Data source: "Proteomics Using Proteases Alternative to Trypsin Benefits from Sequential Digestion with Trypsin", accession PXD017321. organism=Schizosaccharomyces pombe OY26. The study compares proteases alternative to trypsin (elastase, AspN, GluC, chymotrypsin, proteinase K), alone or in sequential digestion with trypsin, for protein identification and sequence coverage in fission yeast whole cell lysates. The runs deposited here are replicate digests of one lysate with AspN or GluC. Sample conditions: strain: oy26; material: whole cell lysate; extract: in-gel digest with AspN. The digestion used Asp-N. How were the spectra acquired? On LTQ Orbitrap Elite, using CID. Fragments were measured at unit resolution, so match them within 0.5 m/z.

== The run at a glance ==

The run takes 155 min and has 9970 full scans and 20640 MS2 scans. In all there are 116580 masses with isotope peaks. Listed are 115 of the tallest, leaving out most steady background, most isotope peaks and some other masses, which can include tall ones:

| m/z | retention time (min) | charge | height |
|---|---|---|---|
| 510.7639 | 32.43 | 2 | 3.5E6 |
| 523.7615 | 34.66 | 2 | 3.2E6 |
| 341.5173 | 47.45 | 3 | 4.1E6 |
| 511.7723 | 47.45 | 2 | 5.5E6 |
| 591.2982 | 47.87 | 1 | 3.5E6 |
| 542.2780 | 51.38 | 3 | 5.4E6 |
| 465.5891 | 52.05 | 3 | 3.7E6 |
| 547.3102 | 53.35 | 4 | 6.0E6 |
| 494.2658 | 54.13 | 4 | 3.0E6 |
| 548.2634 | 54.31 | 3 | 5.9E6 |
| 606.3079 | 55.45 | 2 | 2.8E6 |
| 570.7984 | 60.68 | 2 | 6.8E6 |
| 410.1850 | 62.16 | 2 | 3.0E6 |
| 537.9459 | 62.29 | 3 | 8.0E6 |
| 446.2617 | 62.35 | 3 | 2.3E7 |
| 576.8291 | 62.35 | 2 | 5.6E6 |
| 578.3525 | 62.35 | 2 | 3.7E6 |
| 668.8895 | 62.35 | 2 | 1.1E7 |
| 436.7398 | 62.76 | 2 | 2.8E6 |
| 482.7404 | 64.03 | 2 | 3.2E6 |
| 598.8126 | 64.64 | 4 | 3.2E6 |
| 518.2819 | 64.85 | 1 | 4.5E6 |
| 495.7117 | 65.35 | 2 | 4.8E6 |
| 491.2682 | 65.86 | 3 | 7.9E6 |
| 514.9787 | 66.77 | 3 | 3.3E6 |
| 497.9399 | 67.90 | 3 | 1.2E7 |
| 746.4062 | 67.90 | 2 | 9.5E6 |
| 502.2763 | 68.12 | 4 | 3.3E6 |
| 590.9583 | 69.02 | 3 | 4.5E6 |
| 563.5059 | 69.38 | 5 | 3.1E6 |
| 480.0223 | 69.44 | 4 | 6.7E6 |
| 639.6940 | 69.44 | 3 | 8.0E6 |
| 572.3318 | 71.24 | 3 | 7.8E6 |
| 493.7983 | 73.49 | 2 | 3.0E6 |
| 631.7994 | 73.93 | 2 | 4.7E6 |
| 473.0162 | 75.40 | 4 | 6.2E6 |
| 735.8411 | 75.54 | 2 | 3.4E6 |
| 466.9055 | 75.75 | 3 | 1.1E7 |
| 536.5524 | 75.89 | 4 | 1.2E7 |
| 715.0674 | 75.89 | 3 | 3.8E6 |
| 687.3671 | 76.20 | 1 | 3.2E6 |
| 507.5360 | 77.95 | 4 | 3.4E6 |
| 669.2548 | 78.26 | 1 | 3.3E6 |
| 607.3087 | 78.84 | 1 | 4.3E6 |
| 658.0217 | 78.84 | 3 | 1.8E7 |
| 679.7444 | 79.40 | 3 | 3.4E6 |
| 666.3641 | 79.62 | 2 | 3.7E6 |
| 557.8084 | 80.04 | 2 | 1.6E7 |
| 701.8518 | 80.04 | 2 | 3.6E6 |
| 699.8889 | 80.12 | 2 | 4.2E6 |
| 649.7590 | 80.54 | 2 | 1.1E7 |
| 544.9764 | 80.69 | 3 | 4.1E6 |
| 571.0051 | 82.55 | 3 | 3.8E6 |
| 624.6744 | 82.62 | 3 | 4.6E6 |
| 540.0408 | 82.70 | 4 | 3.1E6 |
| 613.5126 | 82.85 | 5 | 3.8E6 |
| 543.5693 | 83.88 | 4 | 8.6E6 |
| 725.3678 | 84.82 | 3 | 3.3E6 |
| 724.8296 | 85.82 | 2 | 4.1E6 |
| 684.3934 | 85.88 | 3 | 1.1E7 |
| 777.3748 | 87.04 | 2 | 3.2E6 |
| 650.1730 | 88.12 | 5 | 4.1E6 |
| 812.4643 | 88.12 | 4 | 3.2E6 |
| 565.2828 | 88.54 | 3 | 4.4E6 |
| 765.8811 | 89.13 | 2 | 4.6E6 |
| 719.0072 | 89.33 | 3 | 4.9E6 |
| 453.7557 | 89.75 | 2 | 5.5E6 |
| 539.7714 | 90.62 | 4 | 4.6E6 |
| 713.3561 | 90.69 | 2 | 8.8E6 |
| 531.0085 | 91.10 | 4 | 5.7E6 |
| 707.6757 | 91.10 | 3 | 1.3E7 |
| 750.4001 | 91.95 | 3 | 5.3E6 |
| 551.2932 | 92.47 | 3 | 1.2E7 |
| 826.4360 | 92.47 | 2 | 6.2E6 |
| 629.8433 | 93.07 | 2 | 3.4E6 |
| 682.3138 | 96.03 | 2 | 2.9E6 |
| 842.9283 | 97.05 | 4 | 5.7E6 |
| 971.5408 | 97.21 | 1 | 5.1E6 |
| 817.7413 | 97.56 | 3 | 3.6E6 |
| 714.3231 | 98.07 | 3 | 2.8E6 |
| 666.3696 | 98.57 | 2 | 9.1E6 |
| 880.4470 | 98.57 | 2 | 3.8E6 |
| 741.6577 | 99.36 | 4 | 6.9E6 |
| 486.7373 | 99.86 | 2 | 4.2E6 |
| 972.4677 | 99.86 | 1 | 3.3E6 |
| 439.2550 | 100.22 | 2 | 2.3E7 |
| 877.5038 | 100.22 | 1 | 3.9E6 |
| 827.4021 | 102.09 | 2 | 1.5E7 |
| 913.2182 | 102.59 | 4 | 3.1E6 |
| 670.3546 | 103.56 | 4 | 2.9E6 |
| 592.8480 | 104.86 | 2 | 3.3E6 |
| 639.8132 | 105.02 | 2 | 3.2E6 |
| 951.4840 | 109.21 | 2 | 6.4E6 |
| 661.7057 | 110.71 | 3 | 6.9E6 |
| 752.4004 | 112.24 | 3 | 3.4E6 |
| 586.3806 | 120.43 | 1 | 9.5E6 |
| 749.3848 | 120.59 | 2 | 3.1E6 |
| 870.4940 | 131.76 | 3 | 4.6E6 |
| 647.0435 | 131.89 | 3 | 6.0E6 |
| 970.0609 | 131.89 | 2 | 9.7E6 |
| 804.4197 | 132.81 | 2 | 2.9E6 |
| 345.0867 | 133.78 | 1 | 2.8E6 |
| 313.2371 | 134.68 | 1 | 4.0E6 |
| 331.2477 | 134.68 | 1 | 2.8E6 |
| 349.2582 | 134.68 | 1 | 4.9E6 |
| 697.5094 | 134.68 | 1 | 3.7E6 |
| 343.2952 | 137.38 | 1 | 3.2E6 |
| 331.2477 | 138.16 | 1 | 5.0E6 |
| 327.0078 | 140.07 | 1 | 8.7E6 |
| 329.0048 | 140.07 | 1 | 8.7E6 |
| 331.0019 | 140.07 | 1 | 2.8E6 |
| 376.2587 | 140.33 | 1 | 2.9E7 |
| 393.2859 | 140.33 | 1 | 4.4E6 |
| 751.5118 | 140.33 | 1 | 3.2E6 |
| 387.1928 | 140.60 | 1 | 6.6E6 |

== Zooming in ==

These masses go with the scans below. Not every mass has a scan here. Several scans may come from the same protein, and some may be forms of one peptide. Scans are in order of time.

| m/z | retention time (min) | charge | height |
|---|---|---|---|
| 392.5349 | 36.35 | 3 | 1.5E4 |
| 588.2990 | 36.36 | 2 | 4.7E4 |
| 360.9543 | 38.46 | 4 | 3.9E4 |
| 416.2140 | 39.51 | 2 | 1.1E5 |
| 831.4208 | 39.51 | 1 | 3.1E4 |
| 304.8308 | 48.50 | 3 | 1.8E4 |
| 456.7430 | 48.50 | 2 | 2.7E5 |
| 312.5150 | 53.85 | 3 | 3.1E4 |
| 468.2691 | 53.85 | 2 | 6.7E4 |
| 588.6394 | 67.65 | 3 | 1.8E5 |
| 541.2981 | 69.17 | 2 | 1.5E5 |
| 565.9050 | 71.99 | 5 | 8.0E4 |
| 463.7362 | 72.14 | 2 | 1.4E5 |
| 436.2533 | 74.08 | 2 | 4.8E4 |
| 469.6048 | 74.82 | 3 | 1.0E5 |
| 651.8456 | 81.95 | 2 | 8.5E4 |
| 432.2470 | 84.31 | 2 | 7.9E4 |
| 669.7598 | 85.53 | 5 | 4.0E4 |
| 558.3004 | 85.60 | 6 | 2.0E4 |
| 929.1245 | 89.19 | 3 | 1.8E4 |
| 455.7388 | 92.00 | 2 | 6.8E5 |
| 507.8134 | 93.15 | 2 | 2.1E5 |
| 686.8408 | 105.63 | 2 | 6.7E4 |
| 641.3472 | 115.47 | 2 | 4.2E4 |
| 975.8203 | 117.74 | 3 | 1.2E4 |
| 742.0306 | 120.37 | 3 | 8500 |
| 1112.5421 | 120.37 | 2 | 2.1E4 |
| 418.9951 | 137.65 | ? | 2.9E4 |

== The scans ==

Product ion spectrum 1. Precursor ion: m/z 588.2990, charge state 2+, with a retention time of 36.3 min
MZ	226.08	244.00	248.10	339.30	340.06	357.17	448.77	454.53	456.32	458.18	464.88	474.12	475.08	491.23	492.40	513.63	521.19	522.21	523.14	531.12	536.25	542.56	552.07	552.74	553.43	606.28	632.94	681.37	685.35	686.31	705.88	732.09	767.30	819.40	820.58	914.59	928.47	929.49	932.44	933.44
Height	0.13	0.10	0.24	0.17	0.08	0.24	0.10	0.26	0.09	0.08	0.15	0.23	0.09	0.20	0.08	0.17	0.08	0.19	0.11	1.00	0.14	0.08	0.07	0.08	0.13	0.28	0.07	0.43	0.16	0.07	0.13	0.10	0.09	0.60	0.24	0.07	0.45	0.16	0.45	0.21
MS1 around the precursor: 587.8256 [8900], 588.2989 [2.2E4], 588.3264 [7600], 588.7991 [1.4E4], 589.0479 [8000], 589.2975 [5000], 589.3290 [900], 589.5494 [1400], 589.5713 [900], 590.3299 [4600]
Sequences that fit:
1. DKINVDQDTK (almost certain, 99%)
From: Small ribosomal subunit protein eS17B (rps1702, Q9P7J6)
Peak annotations:
m/z 226.08: b2-18
m/z 244.00: b2
m/z 248.10: y2
m/z 339.30: b3-18
m/z 357.17: b3
m/z 464.88: b8^2
m/z 474.12: y4-17
m/z 475.08: y4-17 M+1
m/z 491.23: y4
m/z 492.40: y4 M+1
m/z 531.12: y9^2
m/z 606.28: y5
m/z 685.35: b6
m/z 686.31: b6 M+1
m/z 819.40: y7
m/z 820.58: y7 M+1
m/z 914.59: y8-18
m/z 928.47: b8
m/z 929.49: b8 M+1
m/z 932.44: y8
m/z 933.44: y8 M+1

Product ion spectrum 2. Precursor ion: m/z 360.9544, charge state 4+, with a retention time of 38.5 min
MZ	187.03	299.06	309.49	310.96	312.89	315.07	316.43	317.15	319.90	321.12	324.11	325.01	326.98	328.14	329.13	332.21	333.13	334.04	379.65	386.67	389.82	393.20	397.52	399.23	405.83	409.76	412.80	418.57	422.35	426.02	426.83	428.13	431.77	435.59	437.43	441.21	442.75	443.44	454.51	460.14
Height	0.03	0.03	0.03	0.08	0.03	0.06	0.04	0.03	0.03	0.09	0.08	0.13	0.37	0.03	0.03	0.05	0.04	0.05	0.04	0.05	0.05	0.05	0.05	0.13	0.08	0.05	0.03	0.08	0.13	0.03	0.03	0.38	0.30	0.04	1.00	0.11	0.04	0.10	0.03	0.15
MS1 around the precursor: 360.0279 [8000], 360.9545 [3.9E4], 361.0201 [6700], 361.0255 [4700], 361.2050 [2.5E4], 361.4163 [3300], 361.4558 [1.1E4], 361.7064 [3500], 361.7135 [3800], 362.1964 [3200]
Sequences that fit:
1. RVGKYKGKNVYE (less likely, 35%)
Peak annotations:
m/z 310.96: y2
m/z 431.77: b11^3
m/z 441.21: b4

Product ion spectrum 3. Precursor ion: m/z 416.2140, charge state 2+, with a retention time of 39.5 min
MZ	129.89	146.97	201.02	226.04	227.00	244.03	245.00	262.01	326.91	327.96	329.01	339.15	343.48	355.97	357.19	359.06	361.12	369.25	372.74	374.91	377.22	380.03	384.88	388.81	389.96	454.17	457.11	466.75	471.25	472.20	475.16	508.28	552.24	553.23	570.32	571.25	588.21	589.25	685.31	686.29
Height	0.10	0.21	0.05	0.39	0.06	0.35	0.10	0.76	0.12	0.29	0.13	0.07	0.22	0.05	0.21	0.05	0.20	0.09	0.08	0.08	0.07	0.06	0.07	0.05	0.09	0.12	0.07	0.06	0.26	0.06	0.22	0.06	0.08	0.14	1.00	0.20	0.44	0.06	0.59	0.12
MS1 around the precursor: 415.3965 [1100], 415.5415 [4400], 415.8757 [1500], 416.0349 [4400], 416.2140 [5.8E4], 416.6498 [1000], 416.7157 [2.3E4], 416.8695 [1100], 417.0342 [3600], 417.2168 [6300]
Against scan 1, this peptide measures about 344.17 Da lighter. Recurring here: scan 1's b2, b3 and b6. Moved by the same mass: scan 1's y4 to 146.97 (y1 here), y5 to 262.01 (y2 here), y7 to 475.16 (y4 here), y8 to 588.21 (y5 here).
Sequences that fit:
1. DKINVDQ (almost certain, 99%)
From: Small ribosomal subunit protein eS17B (rps1702, Q9P7J6)
Peak annotations:
m/z 146.97: y1
m/z 226.04: b2-18
m/z 244.03: b2
m/z 262.01: y2
m/z 339.15: b3-18
m/z 357.19: b3
m/z 361.12: y3
m/z 454.17: b4-17
m/z 457.11: y4-18
m/z 471.25: b4
m/z 472.20: b4 M+1
m/z 475.16: y4
m/z 552.24: b5-18
m/z 553.23: b5-17
m/z 570.32: b5
m/z 588.21: y5
m/z 589.25: y5 M+1
m/z 685.31: b6
m/z 686.29: b6 M+1

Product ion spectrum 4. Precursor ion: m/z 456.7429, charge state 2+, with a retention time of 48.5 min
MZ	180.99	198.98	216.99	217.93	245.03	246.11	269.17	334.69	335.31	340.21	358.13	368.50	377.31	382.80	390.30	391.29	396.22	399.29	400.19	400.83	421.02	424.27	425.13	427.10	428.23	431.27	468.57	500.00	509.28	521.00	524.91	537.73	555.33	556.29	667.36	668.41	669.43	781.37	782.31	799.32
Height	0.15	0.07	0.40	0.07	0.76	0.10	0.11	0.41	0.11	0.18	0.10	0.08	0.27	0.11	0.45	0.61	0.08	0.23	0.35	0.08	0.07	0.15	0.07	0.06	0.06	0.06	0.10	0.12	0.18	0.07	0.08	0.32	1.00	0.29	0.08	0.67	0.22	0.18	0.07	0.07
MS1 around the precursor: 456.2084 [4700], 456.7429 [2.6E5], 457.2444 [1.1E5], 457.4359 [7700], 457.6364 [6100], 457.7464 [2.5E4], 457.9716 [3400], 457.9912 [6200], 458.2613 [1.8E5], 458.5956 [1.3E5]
Sequences that fit:
1. DELSKAHI (almost certain, 99%)
From: Ran GTPase-activating protein 1 (rna1, P41391)
Peak annotations:
m/z 216.99: a2
m/z 245.03: b2
m/z 269.17: y2
m/z 334.69: y6^2
m/z 340.21: y3
m/z 358.13: b3
m/z 391.29: b7^2
m/z 399.29: y7^2
m/z 427.10: b4-18
m/z 555.33: y5
m/z 668.41: y6
m/z 669.43: y6 M+1
m/z 781.37: b7
m/z 782.31: b7 M+1

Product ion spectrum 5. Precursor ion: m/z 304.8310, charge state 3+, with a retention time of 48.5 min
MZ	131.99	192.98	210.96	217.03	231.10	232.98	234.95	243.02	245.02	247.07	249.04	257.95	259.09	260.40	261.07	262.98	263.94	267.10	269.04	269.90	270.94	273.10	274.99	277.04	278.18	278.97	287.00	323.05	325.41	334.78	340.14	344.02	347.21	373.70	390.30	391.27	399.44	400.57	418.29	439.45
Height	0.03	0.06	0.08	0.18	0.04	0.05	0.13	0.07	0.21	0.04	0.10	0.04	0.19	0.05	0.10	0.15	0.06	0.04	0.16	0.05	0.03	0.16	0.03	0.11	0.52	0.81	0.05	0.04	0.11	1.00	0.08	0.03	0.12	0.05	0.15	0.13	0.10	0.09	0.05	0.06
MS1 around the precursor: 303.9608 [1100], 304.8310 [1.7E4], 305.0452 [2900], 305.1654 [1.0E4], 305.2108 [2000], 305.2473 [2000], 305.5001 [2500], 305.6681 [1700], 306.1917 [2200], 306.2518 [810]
The same neutral mass as scan 4, in a different charge state and at about the same time. Shared peaks include that scan's b2, y2, y6^2 and y7^2.
Sequences that fit:
1. DELSKAHI (almost certain, 99%)
From: Ran GTPase-activating protein 1 (rna1, P41391)
Peak annotations:
m/z 131.99: y1
m/z 217.03: a2
m/z 234.95: y4^2
m/z 245.02: b2
m/z 269.04: y2
m/z 278.18: y5^2
m/z 334.78: y6^2
m/z 399.44: y7^2

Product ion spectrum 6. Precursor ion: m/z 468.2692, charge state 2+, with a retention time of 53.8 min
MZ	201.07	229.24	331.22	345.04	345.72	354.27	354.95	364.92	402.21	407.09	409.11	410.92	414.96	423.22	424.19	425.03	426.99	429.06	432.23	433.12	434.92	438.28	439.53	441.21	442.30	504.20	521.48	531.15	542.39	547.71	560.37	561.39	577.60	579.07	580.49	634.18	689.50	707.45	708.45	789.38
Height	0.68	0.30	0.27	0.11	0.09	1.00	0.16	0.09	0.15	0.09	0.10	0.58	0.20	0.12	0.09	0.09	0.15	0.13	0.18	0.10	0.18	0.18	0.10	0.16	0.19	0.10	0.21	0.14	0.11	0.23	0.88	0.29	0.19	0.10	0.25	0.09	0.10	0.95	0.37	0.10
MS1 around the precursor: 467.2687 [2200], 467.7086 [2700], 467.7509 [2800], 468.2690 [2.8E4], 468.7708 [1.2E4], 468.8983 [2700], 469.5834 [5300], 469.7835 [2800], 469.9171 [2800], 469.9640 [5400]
Sequences that fit:
1. DIFTGRVK (almost certain, 99%)
From: Ran GTPase-activating protein 1 (rna1, P41391)
Peak annotations:
m/z 201.07: a2
m/z 229.24: b2
m/z 354.27: y6^2
m/z 402.21: y3
m/z 410.92: y7^2
m/z 442.30: y4-17
m/z 542.39: y5-18
m/z 560.37: y5
m/z 561.39: y5 M+1
m/z 707.45: y6
m/z 708.45: y6 M+1
m/z 789.38: b7

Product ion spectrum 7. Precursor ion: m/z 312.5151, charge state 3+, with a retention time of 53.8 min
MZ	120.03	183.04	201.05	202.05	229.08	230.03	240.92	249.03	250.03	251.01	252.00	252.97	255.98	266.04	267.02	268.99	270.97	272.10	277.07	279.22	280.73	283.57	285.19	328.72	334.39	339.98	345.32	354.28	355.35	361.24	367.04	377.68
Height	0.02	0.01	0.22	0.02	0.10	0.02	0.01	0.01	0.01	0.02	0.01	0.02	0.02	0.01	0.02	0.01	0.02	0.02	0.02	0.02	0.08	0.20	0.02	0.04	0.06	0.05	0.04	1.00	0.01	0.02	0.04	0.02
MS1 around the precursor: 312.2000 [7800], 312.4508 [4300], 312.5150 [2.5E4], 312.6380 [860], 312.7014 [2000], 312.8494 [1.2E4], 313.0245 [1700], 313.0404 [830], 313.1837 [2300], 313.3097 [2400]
Sequences that fit:
1. DIFTGRVK (almost certain, 99%)
From: Ran GTPase-activating protein 1 (rna1, P41391)
Peak annotations:
m/z 120.03: Imm-F
m/z 201.05: a2
m/z 229.08: b2
m/z 280.73: y5^2
m/z 354.28: y6^2

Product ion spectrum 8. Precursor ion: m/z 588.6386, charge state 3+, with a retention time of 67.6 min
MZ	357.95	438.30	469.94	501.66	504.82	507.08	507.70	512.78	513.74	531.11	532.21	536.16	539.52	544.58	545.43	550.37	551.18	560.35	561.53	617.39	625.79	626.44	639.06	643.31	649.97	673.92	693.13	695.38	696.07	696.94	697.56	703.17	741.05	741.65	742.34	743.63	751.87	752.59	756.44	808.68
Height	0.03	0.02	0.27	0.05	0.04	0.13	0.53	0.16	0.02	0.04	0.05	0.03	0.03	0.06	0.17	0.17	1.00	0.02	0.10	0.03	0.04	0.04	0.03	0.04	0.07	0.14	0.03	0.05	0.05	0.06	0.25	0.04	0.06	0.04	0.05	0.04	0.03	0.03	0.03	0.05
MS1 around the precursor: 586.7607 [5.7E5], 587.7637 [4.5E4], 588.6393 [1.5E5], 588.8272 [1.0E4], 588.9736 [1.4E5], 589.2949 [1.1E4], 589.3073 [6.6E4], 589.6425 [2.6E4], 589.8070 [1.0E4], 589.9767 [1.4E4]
Sequences that fit:
1. DEIREVFSTRGRGEL (highly likely, 90%)
From: Ran GTPase-activating protein 1 (rna1, P41391)
Peak annotations:
m/z 438.30: y8^2
m/z 469.94: y12^3
m/z 507.70: y13^3
m/z 550.37: y14^3
m/z 561.53: y10^2
m/z 625.79: y11^2
m/z 643.31: b5
m/z 742.34: b6

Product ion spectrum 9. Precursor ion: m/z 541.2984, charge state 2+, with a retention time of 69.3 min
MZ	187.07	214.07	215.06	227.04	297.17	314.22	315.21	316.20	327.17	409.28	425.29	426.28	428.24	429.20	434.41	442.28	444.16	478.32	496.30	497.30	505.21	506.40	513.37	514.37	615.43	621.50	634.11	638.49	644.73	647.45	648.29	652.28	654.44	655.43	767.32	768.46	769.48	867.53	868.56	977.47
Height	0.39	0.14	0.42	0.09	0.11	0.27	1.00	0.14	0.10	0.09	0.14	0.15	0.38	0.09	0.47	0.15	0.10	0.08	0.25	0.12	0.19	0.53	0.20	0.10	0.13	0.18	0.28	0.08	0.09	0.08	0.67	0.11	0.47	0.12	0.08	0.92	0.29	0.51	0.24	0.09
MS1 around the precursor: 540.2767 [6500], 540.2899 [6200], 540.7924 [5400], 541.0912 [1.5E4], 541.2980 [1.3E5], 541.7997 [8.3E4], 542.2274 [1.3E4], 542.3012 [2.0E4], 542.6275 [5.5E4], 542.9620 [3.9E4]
Sequences that fit:
1. DVVNIPEPAK (highly likely, 95%)
From: Putative alanine aminotransferase (alt1, Q10334)
Peak annotations:
m/z 187.07: a2
m/z 215.06: b2
m/z 297.17: y3-18
m/z 314.22: b3
m/z 315.21: y3
m/z 426.28: y4-18
m/z 428.24: b4
m/z 429.20: b4 M+1
m/z 434.41: y8^2
m/z 444.16: y4
m/z 513.37: a5
m/z 638.49: b6
m/z 654.44: y6
m/z 655.43: y6 M+1
m/z 767.32: b7
m/z 768.46: y7
m/z 769.48: y7 M+1
m/z 867.53: y8
m/z 868.56: y8 M+1

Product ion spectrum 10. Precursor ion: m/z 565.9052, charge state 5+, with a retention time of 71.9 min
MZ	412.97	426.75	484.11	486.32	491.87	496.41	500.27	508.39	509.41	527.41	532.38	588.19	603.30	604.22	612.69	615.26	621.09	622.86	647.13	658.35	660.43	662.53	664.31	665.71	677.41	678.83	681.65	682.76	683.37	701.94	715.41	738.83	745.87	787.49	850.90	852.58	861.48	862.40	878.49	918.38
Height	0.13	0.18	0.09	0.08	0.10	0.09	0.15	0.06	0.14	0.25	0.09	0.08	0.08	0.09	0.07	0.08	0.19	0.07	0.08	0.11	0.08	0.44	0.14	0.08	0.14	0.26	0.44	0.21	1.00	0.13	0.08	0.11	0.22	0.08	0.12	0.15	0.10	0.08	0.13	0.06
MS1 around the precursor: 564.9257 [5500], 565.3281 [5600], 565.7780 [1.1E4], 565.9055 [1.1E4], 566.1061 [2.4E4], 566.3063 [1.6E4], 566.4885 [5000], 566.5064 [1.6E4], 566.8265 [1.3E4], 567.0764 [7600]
Sequences that fit: unknown

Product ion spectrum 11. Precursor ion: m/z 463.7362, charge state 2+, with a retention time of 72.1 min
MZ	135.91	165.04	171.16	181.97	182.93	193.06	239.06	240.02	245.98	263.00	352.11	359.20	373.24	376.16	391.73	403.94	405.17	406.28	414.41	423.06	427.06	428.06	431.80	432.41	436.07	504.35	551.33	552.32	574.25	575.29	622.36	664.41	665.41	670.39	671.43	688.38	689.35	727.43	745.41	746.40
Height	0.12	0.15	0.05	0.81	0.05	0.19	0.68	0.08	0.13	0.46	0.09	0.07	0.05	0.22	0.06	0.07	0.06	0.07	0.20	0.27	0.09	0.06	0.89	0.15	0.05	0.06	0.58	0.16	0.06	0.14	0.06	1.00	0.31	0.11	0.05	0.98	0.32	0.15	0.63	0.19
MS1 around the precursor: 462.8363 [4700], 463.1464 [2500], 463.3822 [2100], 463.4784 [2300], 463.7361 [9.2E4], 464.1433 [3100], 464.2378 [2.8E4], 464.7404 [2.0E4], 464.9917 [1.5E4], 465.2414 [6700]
Sequences that fit:
1. DM(ox)LKALGY (almost certain, 99%)
From: Small ribosomal subunit protein eS17B (rps1702, Q9P7J6)
Peak annotations:
m/z 165.04: y1-17
m/z 181.97: y1
m/z 239.06: y2
m/z 263.00: b2
m/z 352.11: y3
m/z 373.24: b7^2
m/z 376.16: b3
m/z 504.35: b4
m/z 551.33: y5
m/z 552.32: y5 M+1
m/z 575.29: b5
m/z 664.41: y6
m/z 665.41: y6 M+1
m/z 670.39: b6-18
m/z 688.38: b6
m/z 689.35: b6 M+1
m/z 727.43: b7-18
m/z 745.41: b7
m/z 746.40: b7 M+1

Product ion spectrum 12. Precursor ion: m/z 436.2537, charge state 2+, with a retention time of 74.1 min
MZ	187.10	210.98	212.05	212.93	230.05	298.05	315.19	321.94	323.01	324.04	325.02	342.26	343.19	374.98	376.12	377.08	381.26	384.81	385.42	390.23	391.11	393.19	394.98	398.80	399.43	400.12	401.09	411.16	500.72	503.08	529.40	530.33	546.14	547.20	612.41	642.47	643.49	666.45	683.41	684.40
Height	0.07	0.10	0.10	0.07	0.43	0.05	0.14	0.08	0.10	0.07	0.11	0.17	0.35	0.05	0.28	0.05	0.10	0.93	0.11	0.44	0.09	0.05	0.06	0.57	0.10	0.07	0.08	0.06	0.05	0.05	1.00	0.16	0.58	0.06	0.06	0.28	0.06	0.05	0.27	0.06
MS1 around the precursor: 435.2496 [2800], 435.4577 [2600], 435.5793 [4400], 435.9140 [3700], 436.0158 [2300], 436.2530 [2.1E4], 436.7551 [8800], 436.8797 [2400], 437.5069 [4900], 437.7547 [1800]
Sequences that fit:
1. DNIIRALG (almost certain, 99%)
From: Actin cytoskeleton-regulatory complex protein sla1 (sla1, O13736)
Peak annotations:
m/z 212.05: b2-18
m/z 230.05: b2
m/z 315.19: a3
m/z 321.94: y6^2
m/z 342.26: b6^2
m/z 343.19: b3
m/z 398.80: b7^2
m/z 529.40: y5
m/z 530.33: y5 M+1
m/z 612.41: b5
m/z 642.47: y6
m/z 643.49: y6 M+1
m/z 666.45: b6-17
m/z 683.41: b6
m/z 684.40: b6 M+1

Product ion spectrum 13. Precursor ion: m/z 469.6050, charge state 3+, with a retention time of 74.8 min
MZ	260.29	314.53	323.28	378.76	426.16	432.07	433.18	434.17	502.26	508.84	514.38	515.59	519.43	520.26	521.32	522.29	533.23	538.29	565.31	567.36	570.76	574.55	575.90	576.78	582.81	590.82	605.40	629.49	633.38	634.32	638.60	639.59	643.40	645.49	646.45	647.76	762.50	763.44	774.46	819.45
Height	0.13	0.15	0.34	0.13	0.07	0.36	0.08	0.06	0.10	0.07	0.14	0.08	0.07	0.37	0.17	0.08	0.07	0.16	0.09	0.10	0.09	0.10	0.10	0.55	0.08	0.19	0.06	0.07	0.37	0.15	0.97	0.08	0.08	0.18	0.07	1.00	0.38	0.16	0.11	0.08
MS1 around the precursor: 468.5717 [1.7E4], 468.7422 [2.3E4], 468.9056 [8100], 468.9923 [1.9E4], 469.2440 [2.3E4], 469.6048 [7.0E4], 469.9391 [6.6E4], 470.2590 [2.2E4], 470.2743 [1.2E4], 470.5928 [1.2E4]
Sequences that fit:
1. (ac)-SRFSIEGKSLKL (almost certain, 99%)
From: Ran GTPase-activating protein 1 (rna1, P41391)
Peak annotations:
m/z 260.29: y2
m/z 323.28: y6^2
m/z 378.76: y7-18^2
m/z 502.26: b4-18
m/z 508.84: b9-18^2
m/z 520.26: b4
m/z 521.32: b4 M+1
m/z 565.31: b10-18^2
m/z 574.55: b10^2
m/z 605.40: a5
m/z 629.49: b11-18^2
m/z 633.38: b5
m/z 634.32: b5 M+1
m/z 638.60: b11^2
m/z 645.49: y6
m/z 646.45: y6 M+1
m/z 762.50: b6
m/z 763.44: b6 M+1
m/z 774.46: y7
m/z 819.45: b7

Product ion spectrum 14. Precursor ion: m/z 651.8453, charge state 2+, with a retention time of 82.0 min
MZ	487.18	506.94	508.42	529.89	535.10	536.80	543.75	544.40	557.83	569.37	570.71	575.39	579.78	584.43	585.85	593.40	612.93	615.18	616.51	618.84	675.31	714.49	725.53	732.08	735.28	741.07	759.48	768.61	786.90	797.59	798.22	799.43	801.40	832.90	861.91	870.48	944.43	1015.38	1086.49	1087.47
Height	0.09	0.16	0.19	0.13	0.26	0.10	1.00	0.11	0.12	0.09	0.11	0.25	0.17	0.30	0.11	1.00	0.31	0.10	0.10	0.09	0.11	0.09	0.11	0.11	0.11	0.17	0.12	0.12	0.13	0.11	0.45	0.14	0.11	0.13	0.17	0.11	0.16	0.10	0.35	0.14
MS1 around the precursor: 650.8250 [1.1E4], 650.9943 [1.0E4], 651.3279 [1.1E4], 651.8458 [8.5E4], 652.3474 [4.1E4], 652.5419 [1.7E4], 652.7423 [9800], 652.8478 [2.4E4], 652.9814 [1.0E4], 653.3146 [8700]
Sequences that fit:
1. DC(cam)LLSARGAAAVV (almost certain, 99%)
From: Ran GTPase-activating protein 1 (rna1, P41391)
Peak annotations:
m/z 487.18: y6
m/z 543.75: b11^2
m/z 593.40: b12^2
m/z 714.49: y8
m/z 801.40: y9
m/z 944.43: b9
m/z 1015.38: b10
m/z 1086.49: b11
m/z 1087.47: b11 M+1

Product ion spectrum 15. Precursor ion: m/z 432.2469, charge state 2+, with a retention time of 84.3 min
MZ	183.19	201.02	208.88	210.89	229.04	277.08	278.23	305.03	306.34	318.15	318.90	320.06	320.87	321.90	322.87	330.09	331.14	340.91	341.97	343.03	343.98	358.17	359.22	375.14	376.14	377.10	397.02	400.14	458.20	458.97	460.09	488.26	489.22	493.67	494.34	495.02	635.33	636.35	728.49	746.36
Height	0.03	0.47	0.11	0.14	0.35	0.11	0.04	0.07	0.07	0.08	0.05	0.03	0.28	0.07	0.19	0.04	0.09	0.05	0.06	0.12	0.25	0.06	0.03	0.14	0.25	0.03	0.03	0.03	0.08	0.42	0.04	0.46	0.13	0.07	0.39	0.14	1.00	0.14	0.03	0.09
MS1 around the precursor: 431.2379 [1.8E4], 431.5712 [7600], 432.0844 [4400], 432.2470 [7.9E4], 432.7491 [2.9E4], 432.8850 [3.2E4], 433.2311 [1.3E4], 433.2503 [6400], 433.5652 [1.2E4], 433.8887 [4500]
Sequences that fit:
1. DLFIKEV (highly likely, 85%)
2. DLFLKEV (less likely, 15%)
From: Putative alanine aminotransferase (alt1, Q10334) (or a close relative)
Peak annotations for the first candidate:
m/z 201.02: a2
m/z 229.04: b2
m/z 318.15: y5^2
m/z 375.14: y3
m/z 376.14: b3
m/z 377.10: b3 M+1
m/z 488.26: y4
m/z 635.33: y5
m/z 636.35: y5 M+1
m/z 728.49: b6-18
m/z 746.36: b6

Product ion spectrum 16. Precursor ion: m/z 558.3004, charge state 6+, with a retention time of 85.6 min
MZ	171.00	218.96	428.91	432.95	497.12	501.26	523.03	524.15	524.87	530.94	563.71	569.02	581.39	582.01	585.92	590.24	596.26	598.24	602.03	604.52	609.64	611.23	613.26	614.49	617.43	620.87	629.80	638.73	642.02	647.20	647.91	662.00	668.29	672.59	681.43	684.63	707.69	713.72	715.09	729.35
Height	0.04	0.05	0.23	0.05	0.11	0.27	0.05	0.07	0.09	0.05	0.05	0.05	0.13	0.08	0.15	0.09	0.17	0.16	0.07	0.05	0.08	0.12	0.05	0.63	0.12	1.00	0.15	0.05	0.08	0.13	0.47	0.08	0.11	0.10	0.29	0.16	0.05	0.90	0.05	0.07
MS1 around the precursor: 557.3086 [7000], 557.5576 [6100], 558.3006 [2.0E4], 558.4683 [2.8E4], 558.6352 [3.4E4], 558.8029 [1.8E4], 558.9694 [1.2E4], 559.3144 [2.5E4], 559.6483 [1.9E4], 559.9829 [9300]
Sequences that fit:
1. DMLKALGYDSIPTVVVAASRPERPFRYRH (highly likely, 85%)
From: Small ribosomal subunit protein eS17B (rps1702, Q9P7J6)
Peak annotations:
m/z 604.52: b11^2
m/z 613.26: y4-18
m/z 614.49: y15^3
m/z 672.59: b6
m/z 681.43: y17^3
m/z 713.72: y18^3
m/z 729.35: b7

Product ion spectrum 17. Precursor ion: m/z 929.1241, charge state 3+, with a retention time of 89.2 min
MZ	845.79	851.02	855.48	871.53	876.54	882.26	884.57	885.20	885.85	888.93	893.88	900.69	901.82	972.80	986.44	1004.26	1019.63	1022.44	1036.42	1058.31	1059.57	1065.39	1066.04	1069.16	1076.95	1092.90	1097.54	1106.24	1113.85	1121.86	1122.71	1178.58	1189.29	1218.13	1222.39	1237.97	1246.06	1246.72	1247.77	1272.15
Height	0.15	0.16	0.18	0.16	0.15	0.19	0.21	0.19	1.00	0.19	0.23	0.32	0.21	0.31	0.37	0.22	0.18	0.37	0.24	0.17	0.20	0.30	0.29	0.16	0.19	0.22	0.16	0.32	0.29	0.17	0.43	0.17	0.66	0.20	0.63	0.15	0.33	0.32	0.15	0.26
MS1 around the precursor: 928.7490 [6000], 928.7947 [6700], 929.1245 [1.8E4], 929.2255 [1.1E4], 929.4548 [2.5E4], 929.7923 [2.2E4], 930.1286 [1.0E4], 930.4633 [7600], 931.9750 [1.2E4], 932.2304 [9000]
Sequences that fit:
1. DQVSLISVNSVSKGQFGEC(cam)GQRGGYL (highly likely, 90%)
From: Putative alanine aminotransferase (alt1, Q10334)
Peak annotations:
m/z 845.79: b16^2
m/z 972.80: y18^2
m/z 1178.58: y22^2
m/z 1189.29: b22^2
m/z 1222.39: y23^2
m/z 1246.06: b24^2

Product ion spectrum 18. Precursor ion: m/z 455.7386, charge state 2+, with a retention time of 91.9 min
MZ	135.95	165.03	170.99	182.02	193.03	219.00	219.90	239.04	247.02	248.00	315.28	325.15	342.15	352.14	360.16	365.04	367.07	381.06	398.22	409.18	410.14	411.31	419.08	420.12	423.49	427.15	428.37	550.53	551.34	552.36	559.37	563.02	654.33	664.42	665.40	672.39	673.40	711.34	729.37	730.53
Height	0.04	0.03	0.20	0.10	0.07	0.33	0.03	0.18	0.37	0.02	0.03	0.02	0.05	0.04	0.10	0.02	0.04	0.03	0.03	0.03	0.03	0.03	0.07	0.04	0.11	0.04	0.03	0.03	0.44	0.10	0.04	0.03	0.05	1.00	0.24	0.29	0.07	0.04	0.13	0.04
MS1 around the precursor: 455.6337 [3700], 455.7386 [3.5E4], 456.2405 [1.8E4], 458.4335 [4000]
Compared with scan 11, the neutral mass is about 16.00 Da lighter. The peaks in common include that scan's y1, y2, y3, y5 and y6. Shifted by that mass: scan 11's b2 to 247.02, b3 to 360.16, b5 to 559.37, b6 to 672.39, b7 to 729.37.
Sequences that fit:
1. DMLKALGY (almost certain, 99%)
From: Small ribosomal subunit protein eS17B (rps1702, Q9P7J6)
Peak annotations:
m/z 135.95: Imm-Y
m/z 182.02: y1
m/z 219.00: a2
m/z 239.04: y2
m/z 247.02: b2
m/z 342.15: b3-18
m/z 352.14: y3
m/z 360.16: b3
m/z 398.22: y7^2
m/z 423.49: y4
m/z 551.34: y5
m/z 552.36: y5 M+1
m/z 559.37: b5
m/z 654.33: b6-18
m/z 664.42: y6
m/z 665.40: y6 M+1
m/z 672.39: b6
m/z 673.40: b6 M+1
m/z 711.34: b7-18
m/z 729.37: b7
m/z 730.53: b7 M+1

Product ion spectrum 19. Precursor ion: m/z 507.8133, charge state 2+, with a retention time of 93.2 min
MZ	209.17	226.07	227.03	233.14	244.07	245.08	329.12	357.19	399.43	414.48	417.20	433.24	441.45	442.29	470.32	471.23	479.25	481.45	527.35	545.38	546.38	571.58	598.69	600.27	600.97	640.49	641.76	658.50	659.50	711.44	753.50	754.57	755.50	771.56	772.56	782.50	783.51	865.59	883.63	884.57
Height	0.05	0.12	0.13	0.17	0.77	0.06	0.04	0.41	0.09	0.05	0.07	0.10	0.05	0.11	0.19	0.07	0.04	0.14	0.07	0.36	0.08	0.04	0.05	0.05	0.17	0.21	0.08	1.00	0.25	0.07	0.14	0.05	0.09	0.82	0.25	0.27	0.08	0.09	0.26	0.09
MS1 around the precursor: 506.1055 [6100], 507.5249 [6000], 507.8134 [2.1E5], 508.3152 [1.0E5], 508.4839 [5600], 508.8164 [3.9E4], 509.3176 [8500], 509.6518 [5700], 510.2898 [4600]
Sequences that fit:
1. DQILKLATI (almost certain, 98%)
From: Putative alanine aminotransferase (alt1, Q10334)
Peak annotations:
m/z 226.07: b2-18
m/z 227.03: b2-17
m/z 233.14: y2
m/z 244.07: b2
m/z 329.12: a3
m/z 357.19: b3
m/z 417.20: y4
m/z 441.45: y8-18^2
m/z 442.29: a4 or b8^2
m/z 470.32: b4
m/z 471.23: b4 M+1
m/z 527.35: y5-18
m/z 545.38: y5
m/z 546.38: y5 M+1
m/z 640.49: y6-18
m/z 658.50: y6
m/z 659.50: y6 M+1
m/z 711.44: b6
m/z 753.50: y7-18
m/z 771.56: y7
m/z 772.56: y7 M+1
m/z 782.50: b7
m/z 783.51: b7 M+1
m/z 865.59: b8-18
m/z 883.63: b8
m/z 884.57: b8 M+1

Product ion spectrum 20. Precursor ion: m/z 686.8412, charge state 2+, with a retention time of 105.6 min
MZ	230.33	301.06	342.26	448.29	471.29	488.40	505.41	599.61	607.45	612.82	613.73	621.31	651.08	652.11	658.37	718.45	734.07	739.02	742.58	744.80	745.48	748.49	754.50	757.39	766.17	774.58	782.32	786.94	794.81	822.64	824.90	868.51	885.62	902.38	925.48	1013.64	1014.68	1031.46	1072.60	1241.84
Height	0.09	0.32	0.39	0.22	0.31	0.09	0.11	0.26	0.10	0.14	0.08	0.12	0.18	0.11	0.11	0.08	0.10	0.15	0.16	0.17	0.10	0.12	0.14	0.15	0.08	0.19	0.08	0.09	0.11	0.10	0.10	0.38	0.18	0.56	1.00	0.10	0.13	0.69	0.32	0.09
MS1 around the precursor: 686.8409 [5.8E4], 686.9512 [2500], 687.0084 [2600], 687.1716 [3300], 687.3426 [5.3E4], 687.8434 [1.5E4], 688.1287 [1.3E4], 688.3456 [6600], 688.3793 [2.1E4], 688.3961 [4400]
Sequences that fit:
1. DNAFGPTAQEPLI (almost certain, 99%)
From: Ran GTPase-activating protein 1 (rna1, P41391)
Peak annotations:
m/z 301.06: b3
m/z 342.26: y3
m/z 448.29: b4
m/z 471.29: y4
m/z 754.50: y7-17
m/z 757.39: b8-17
m/z 868.51: y8
m/z 902.38: b9
m/z 925.48: y9
m/z 1031.46: b10
m/z 1072.60: y10

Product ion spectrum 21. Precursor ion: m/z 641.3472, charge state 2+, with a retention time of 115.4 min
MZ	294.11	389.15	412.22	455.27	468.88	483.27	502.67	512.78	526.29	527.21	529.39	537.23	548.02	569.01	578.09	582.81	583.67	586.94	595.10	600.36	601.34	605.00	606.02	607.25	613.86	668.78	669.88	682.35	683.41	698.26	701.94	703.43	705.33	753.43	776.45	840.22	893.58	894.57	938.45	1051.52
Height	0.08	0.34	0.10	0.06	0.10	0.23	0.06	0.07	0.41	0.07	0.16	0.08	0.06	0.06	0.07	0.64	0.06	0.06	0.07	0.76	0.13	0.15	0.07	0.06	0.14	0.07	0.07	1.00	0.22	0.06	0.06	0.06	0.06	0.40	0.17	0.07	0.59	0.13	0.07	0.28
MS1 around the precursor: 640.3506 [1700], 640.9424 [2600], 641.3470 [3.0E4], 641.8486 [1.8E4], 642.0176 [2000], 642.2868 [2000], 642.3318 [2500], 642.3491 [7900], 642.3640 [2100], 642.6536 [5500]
Sequences that fit:
1. DIC(cam)PPVAGQLLV (almost certain, 99%)
From: Putative alanine aminotransferase (alt1, Q10334)
Peak annotations:
m/z 389.15: b3
m/z 455.27: y4-17
m/z 529.39: y5
m/z 600.36: y6
m/z 601.34: y6 M+1
m/z 682.35: b6
m/z 683.41: b6 M+1
m/z 753.43: b7
m/z 893.58: y9
m/z 894.57: y9 M+1
m/z 938.45: b9
m/z 1051.52: b10

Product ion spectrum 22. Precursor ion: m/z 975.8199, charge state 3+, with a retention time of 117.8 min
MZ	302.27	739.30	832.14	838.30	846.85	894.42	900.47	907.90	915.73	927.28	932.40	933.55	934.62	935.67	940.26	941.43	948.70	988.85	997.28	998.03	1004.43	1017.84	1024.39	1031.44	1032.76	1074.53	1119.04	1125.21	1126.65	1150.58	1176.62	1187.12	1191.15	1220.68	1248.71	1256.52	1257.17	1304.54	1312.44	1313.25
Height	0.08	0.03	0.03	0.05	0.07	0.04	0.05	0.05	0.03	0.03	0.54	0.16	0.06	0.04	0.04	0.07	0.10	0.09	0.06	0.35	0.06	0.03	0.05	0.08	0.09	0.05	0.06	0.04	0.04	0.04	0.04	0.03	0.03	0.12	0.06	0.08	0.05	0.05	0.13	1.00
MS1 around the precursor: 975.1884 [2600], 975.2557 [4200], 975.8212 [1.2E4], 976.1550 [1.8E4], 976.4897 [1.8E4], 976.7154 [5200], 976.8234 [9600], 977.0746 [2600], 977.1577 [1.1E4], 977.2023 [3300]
Sequences that fit:
1. DEFYAIELLKRSGIC(cam)VVPGSGFGQPEG (highly likely, 90%)
From: Putative alanine aminotransferase (alt1, Q10334)
Peak annotations:
m/z 302.27: y3
m/z 739.30: b6
m/z 932.40: y10
m/z 933.55: y10 M+1
m/z 988.85: b17-18^2
m/z 1031.44: y11
m/z 1074.53: b19^2
m/z 1150.58: y22^2
m/z 1248.71: b23^2
m/z 1312.44: b24^2

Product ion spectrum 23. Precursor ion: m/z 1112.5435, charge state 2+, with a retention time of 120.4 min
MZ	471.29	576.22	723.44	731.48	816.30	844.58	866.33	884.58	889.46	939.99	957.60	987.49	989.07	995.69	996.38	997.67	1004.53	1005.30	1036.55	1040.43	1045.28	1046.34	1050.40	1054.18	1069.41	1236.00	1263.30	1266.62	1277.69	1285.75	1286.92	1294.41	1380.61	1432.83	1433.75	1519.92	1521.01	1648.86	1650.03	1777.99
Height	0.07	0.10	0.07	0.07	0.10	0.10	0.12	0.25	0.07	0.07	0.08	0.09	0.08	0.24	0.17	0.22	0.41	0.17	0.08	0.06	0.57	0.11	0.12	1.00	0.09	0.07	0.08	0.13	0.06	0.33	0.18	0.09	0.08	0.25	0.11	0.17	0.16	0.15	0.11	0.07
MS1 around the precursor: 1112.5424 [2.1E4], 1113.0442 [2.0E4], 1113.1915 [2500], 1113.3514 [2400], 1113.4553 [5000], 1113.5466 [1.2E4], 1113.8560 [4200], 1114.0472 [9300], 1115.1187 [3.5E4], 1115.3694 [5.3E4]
Sequences that fit:
1. DLLFLELNGNRFSEEDDVV (almost certain, 99%)
From: Ran GTPase-activating protein 1 (rna1, P41391)
Peak annotations:
m/z 471.29: b4-18
m/z 576.22: y5
m/z 731.48: b6
m/z 844.58: b7
m/z 889.46: b15^2
m/z 995.69: b17-18^2
m/z 997.67: b9-18
m/z 1004.53: b17^2
m/z 1045.28: b18-18^2
m/z 1054.18: b18^2
m/z 1266.62: y11
m/z 1285.75: b11
m/z 1286.92: b11 M+1
m/z 1380.61: y12
m/z 1432.83: b12
m/z 1433.75: b12 M+1
m/z 1519.92: b13
m/z 1521.01: b13 M+1
m/z 1648.86: b14
m/z 1650.03: b14 M+1
m/z 1777.99: b15

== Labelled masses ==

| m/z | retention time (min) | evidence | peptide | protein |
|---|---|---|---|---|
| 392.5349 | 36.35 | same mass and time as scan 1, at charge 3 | DKINVDQDTK | rps1702 |
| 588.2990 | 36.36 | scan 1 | DKINVDQDTK | rps1702 |
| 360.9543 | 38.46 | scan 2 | RVGKYKGKNVYE (only a guess) | - |
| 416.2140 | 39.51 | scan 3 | DKINVDQ | rps1702 |
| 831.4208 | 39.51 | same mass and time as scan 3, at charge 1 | DKINVDQ | rps1702 |
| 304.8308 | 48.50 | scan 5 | DELSKAHI | rna1 |
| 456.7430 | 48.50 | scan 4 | DELSKAHI | rna1 |
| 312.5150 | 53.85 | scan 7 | DIFTGRVK | rna1 |
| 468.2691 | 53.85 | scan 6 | DIFTGRVK | rna1 |
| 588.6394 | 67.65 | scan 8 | DEIREVFSTRGRGEL | rna1 |
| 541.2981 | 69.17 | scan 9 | DVVNIPEPAK | alt1 |
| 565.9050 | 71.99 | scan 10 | unknown | - |
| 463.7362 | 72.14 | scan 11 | DM(ox)LKALGY | rps1702 |
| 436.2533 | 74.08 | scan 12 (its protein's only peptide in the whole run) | DNIIRALG | sla1 (rests on one peptide) |
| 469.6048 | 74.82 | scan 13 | (ac)-SRFSIEGKSLKL | rna1 |
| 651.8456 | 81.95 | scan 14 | DC(cam)LLSARGAAAVV | rna1 |
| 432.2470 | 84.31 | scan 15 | DLFIKEV | alt1 (or a close relative) |
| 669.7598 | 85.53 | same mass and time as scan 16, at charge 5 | DMLKALGYDSIPTVVVAASRPERPFRYRH | rps1702 |
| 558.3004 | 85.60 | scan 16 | DMLKALGYDSIPTVVVAASRPERPFRYRH | rps1702 |
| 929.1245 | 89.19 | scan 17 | DQVSLISVNSVSKGQFGEC(cam)GQRGGYL | alt1 |
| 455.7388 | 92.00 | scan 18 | DMLKALGY | rps1702 |
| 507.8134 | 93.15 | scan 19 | DQILKLATI | alt1 |
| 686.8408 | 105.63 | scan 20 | DNAFGPTAQEPLI | rna1 |
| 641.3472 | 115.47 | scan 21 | DIC(cam)PPVAGQLLV | alt1 |
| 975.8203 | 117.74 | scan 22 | DEFYAIELLKRSGIC(cam)VVPGSGFGQPEG | alt1 |
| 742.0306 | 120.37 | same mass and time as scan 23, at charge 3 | DLLFLELNGNRFSEEDDVV | rna1 |
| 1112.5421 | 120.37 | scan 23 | DLLFLELNGNRFSEEDDVV | rna1 |
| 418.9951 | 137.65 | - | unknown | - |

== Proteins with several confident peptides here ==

- Scans 1, 3, 11, 16 and 18: 4 peptides of Small ribosomal subunit protein eS17B (rps1702, Q9P7J6). These scans cover residues 94-132 of its 132 residues.
- Scans 4, 5, 6, 7, 8, 13, 14, 20 and 23: 7 peptides of Ran GTPase-activating protein 1 (rna1, P41391). These scans cover residues 2-13, 69-76, 103-115, 253-265, 304-337 and 379-386 of its 386 residues.
- Scans 9, 15, 17, 19, 21 and 22: 6 peptides of Putative alanine aminotransferase (alt1, Q10334). These scans cover residues 299-355, 370-376 and 433-459 of its 490 residues. 1 of the peptides could also come from a close relative.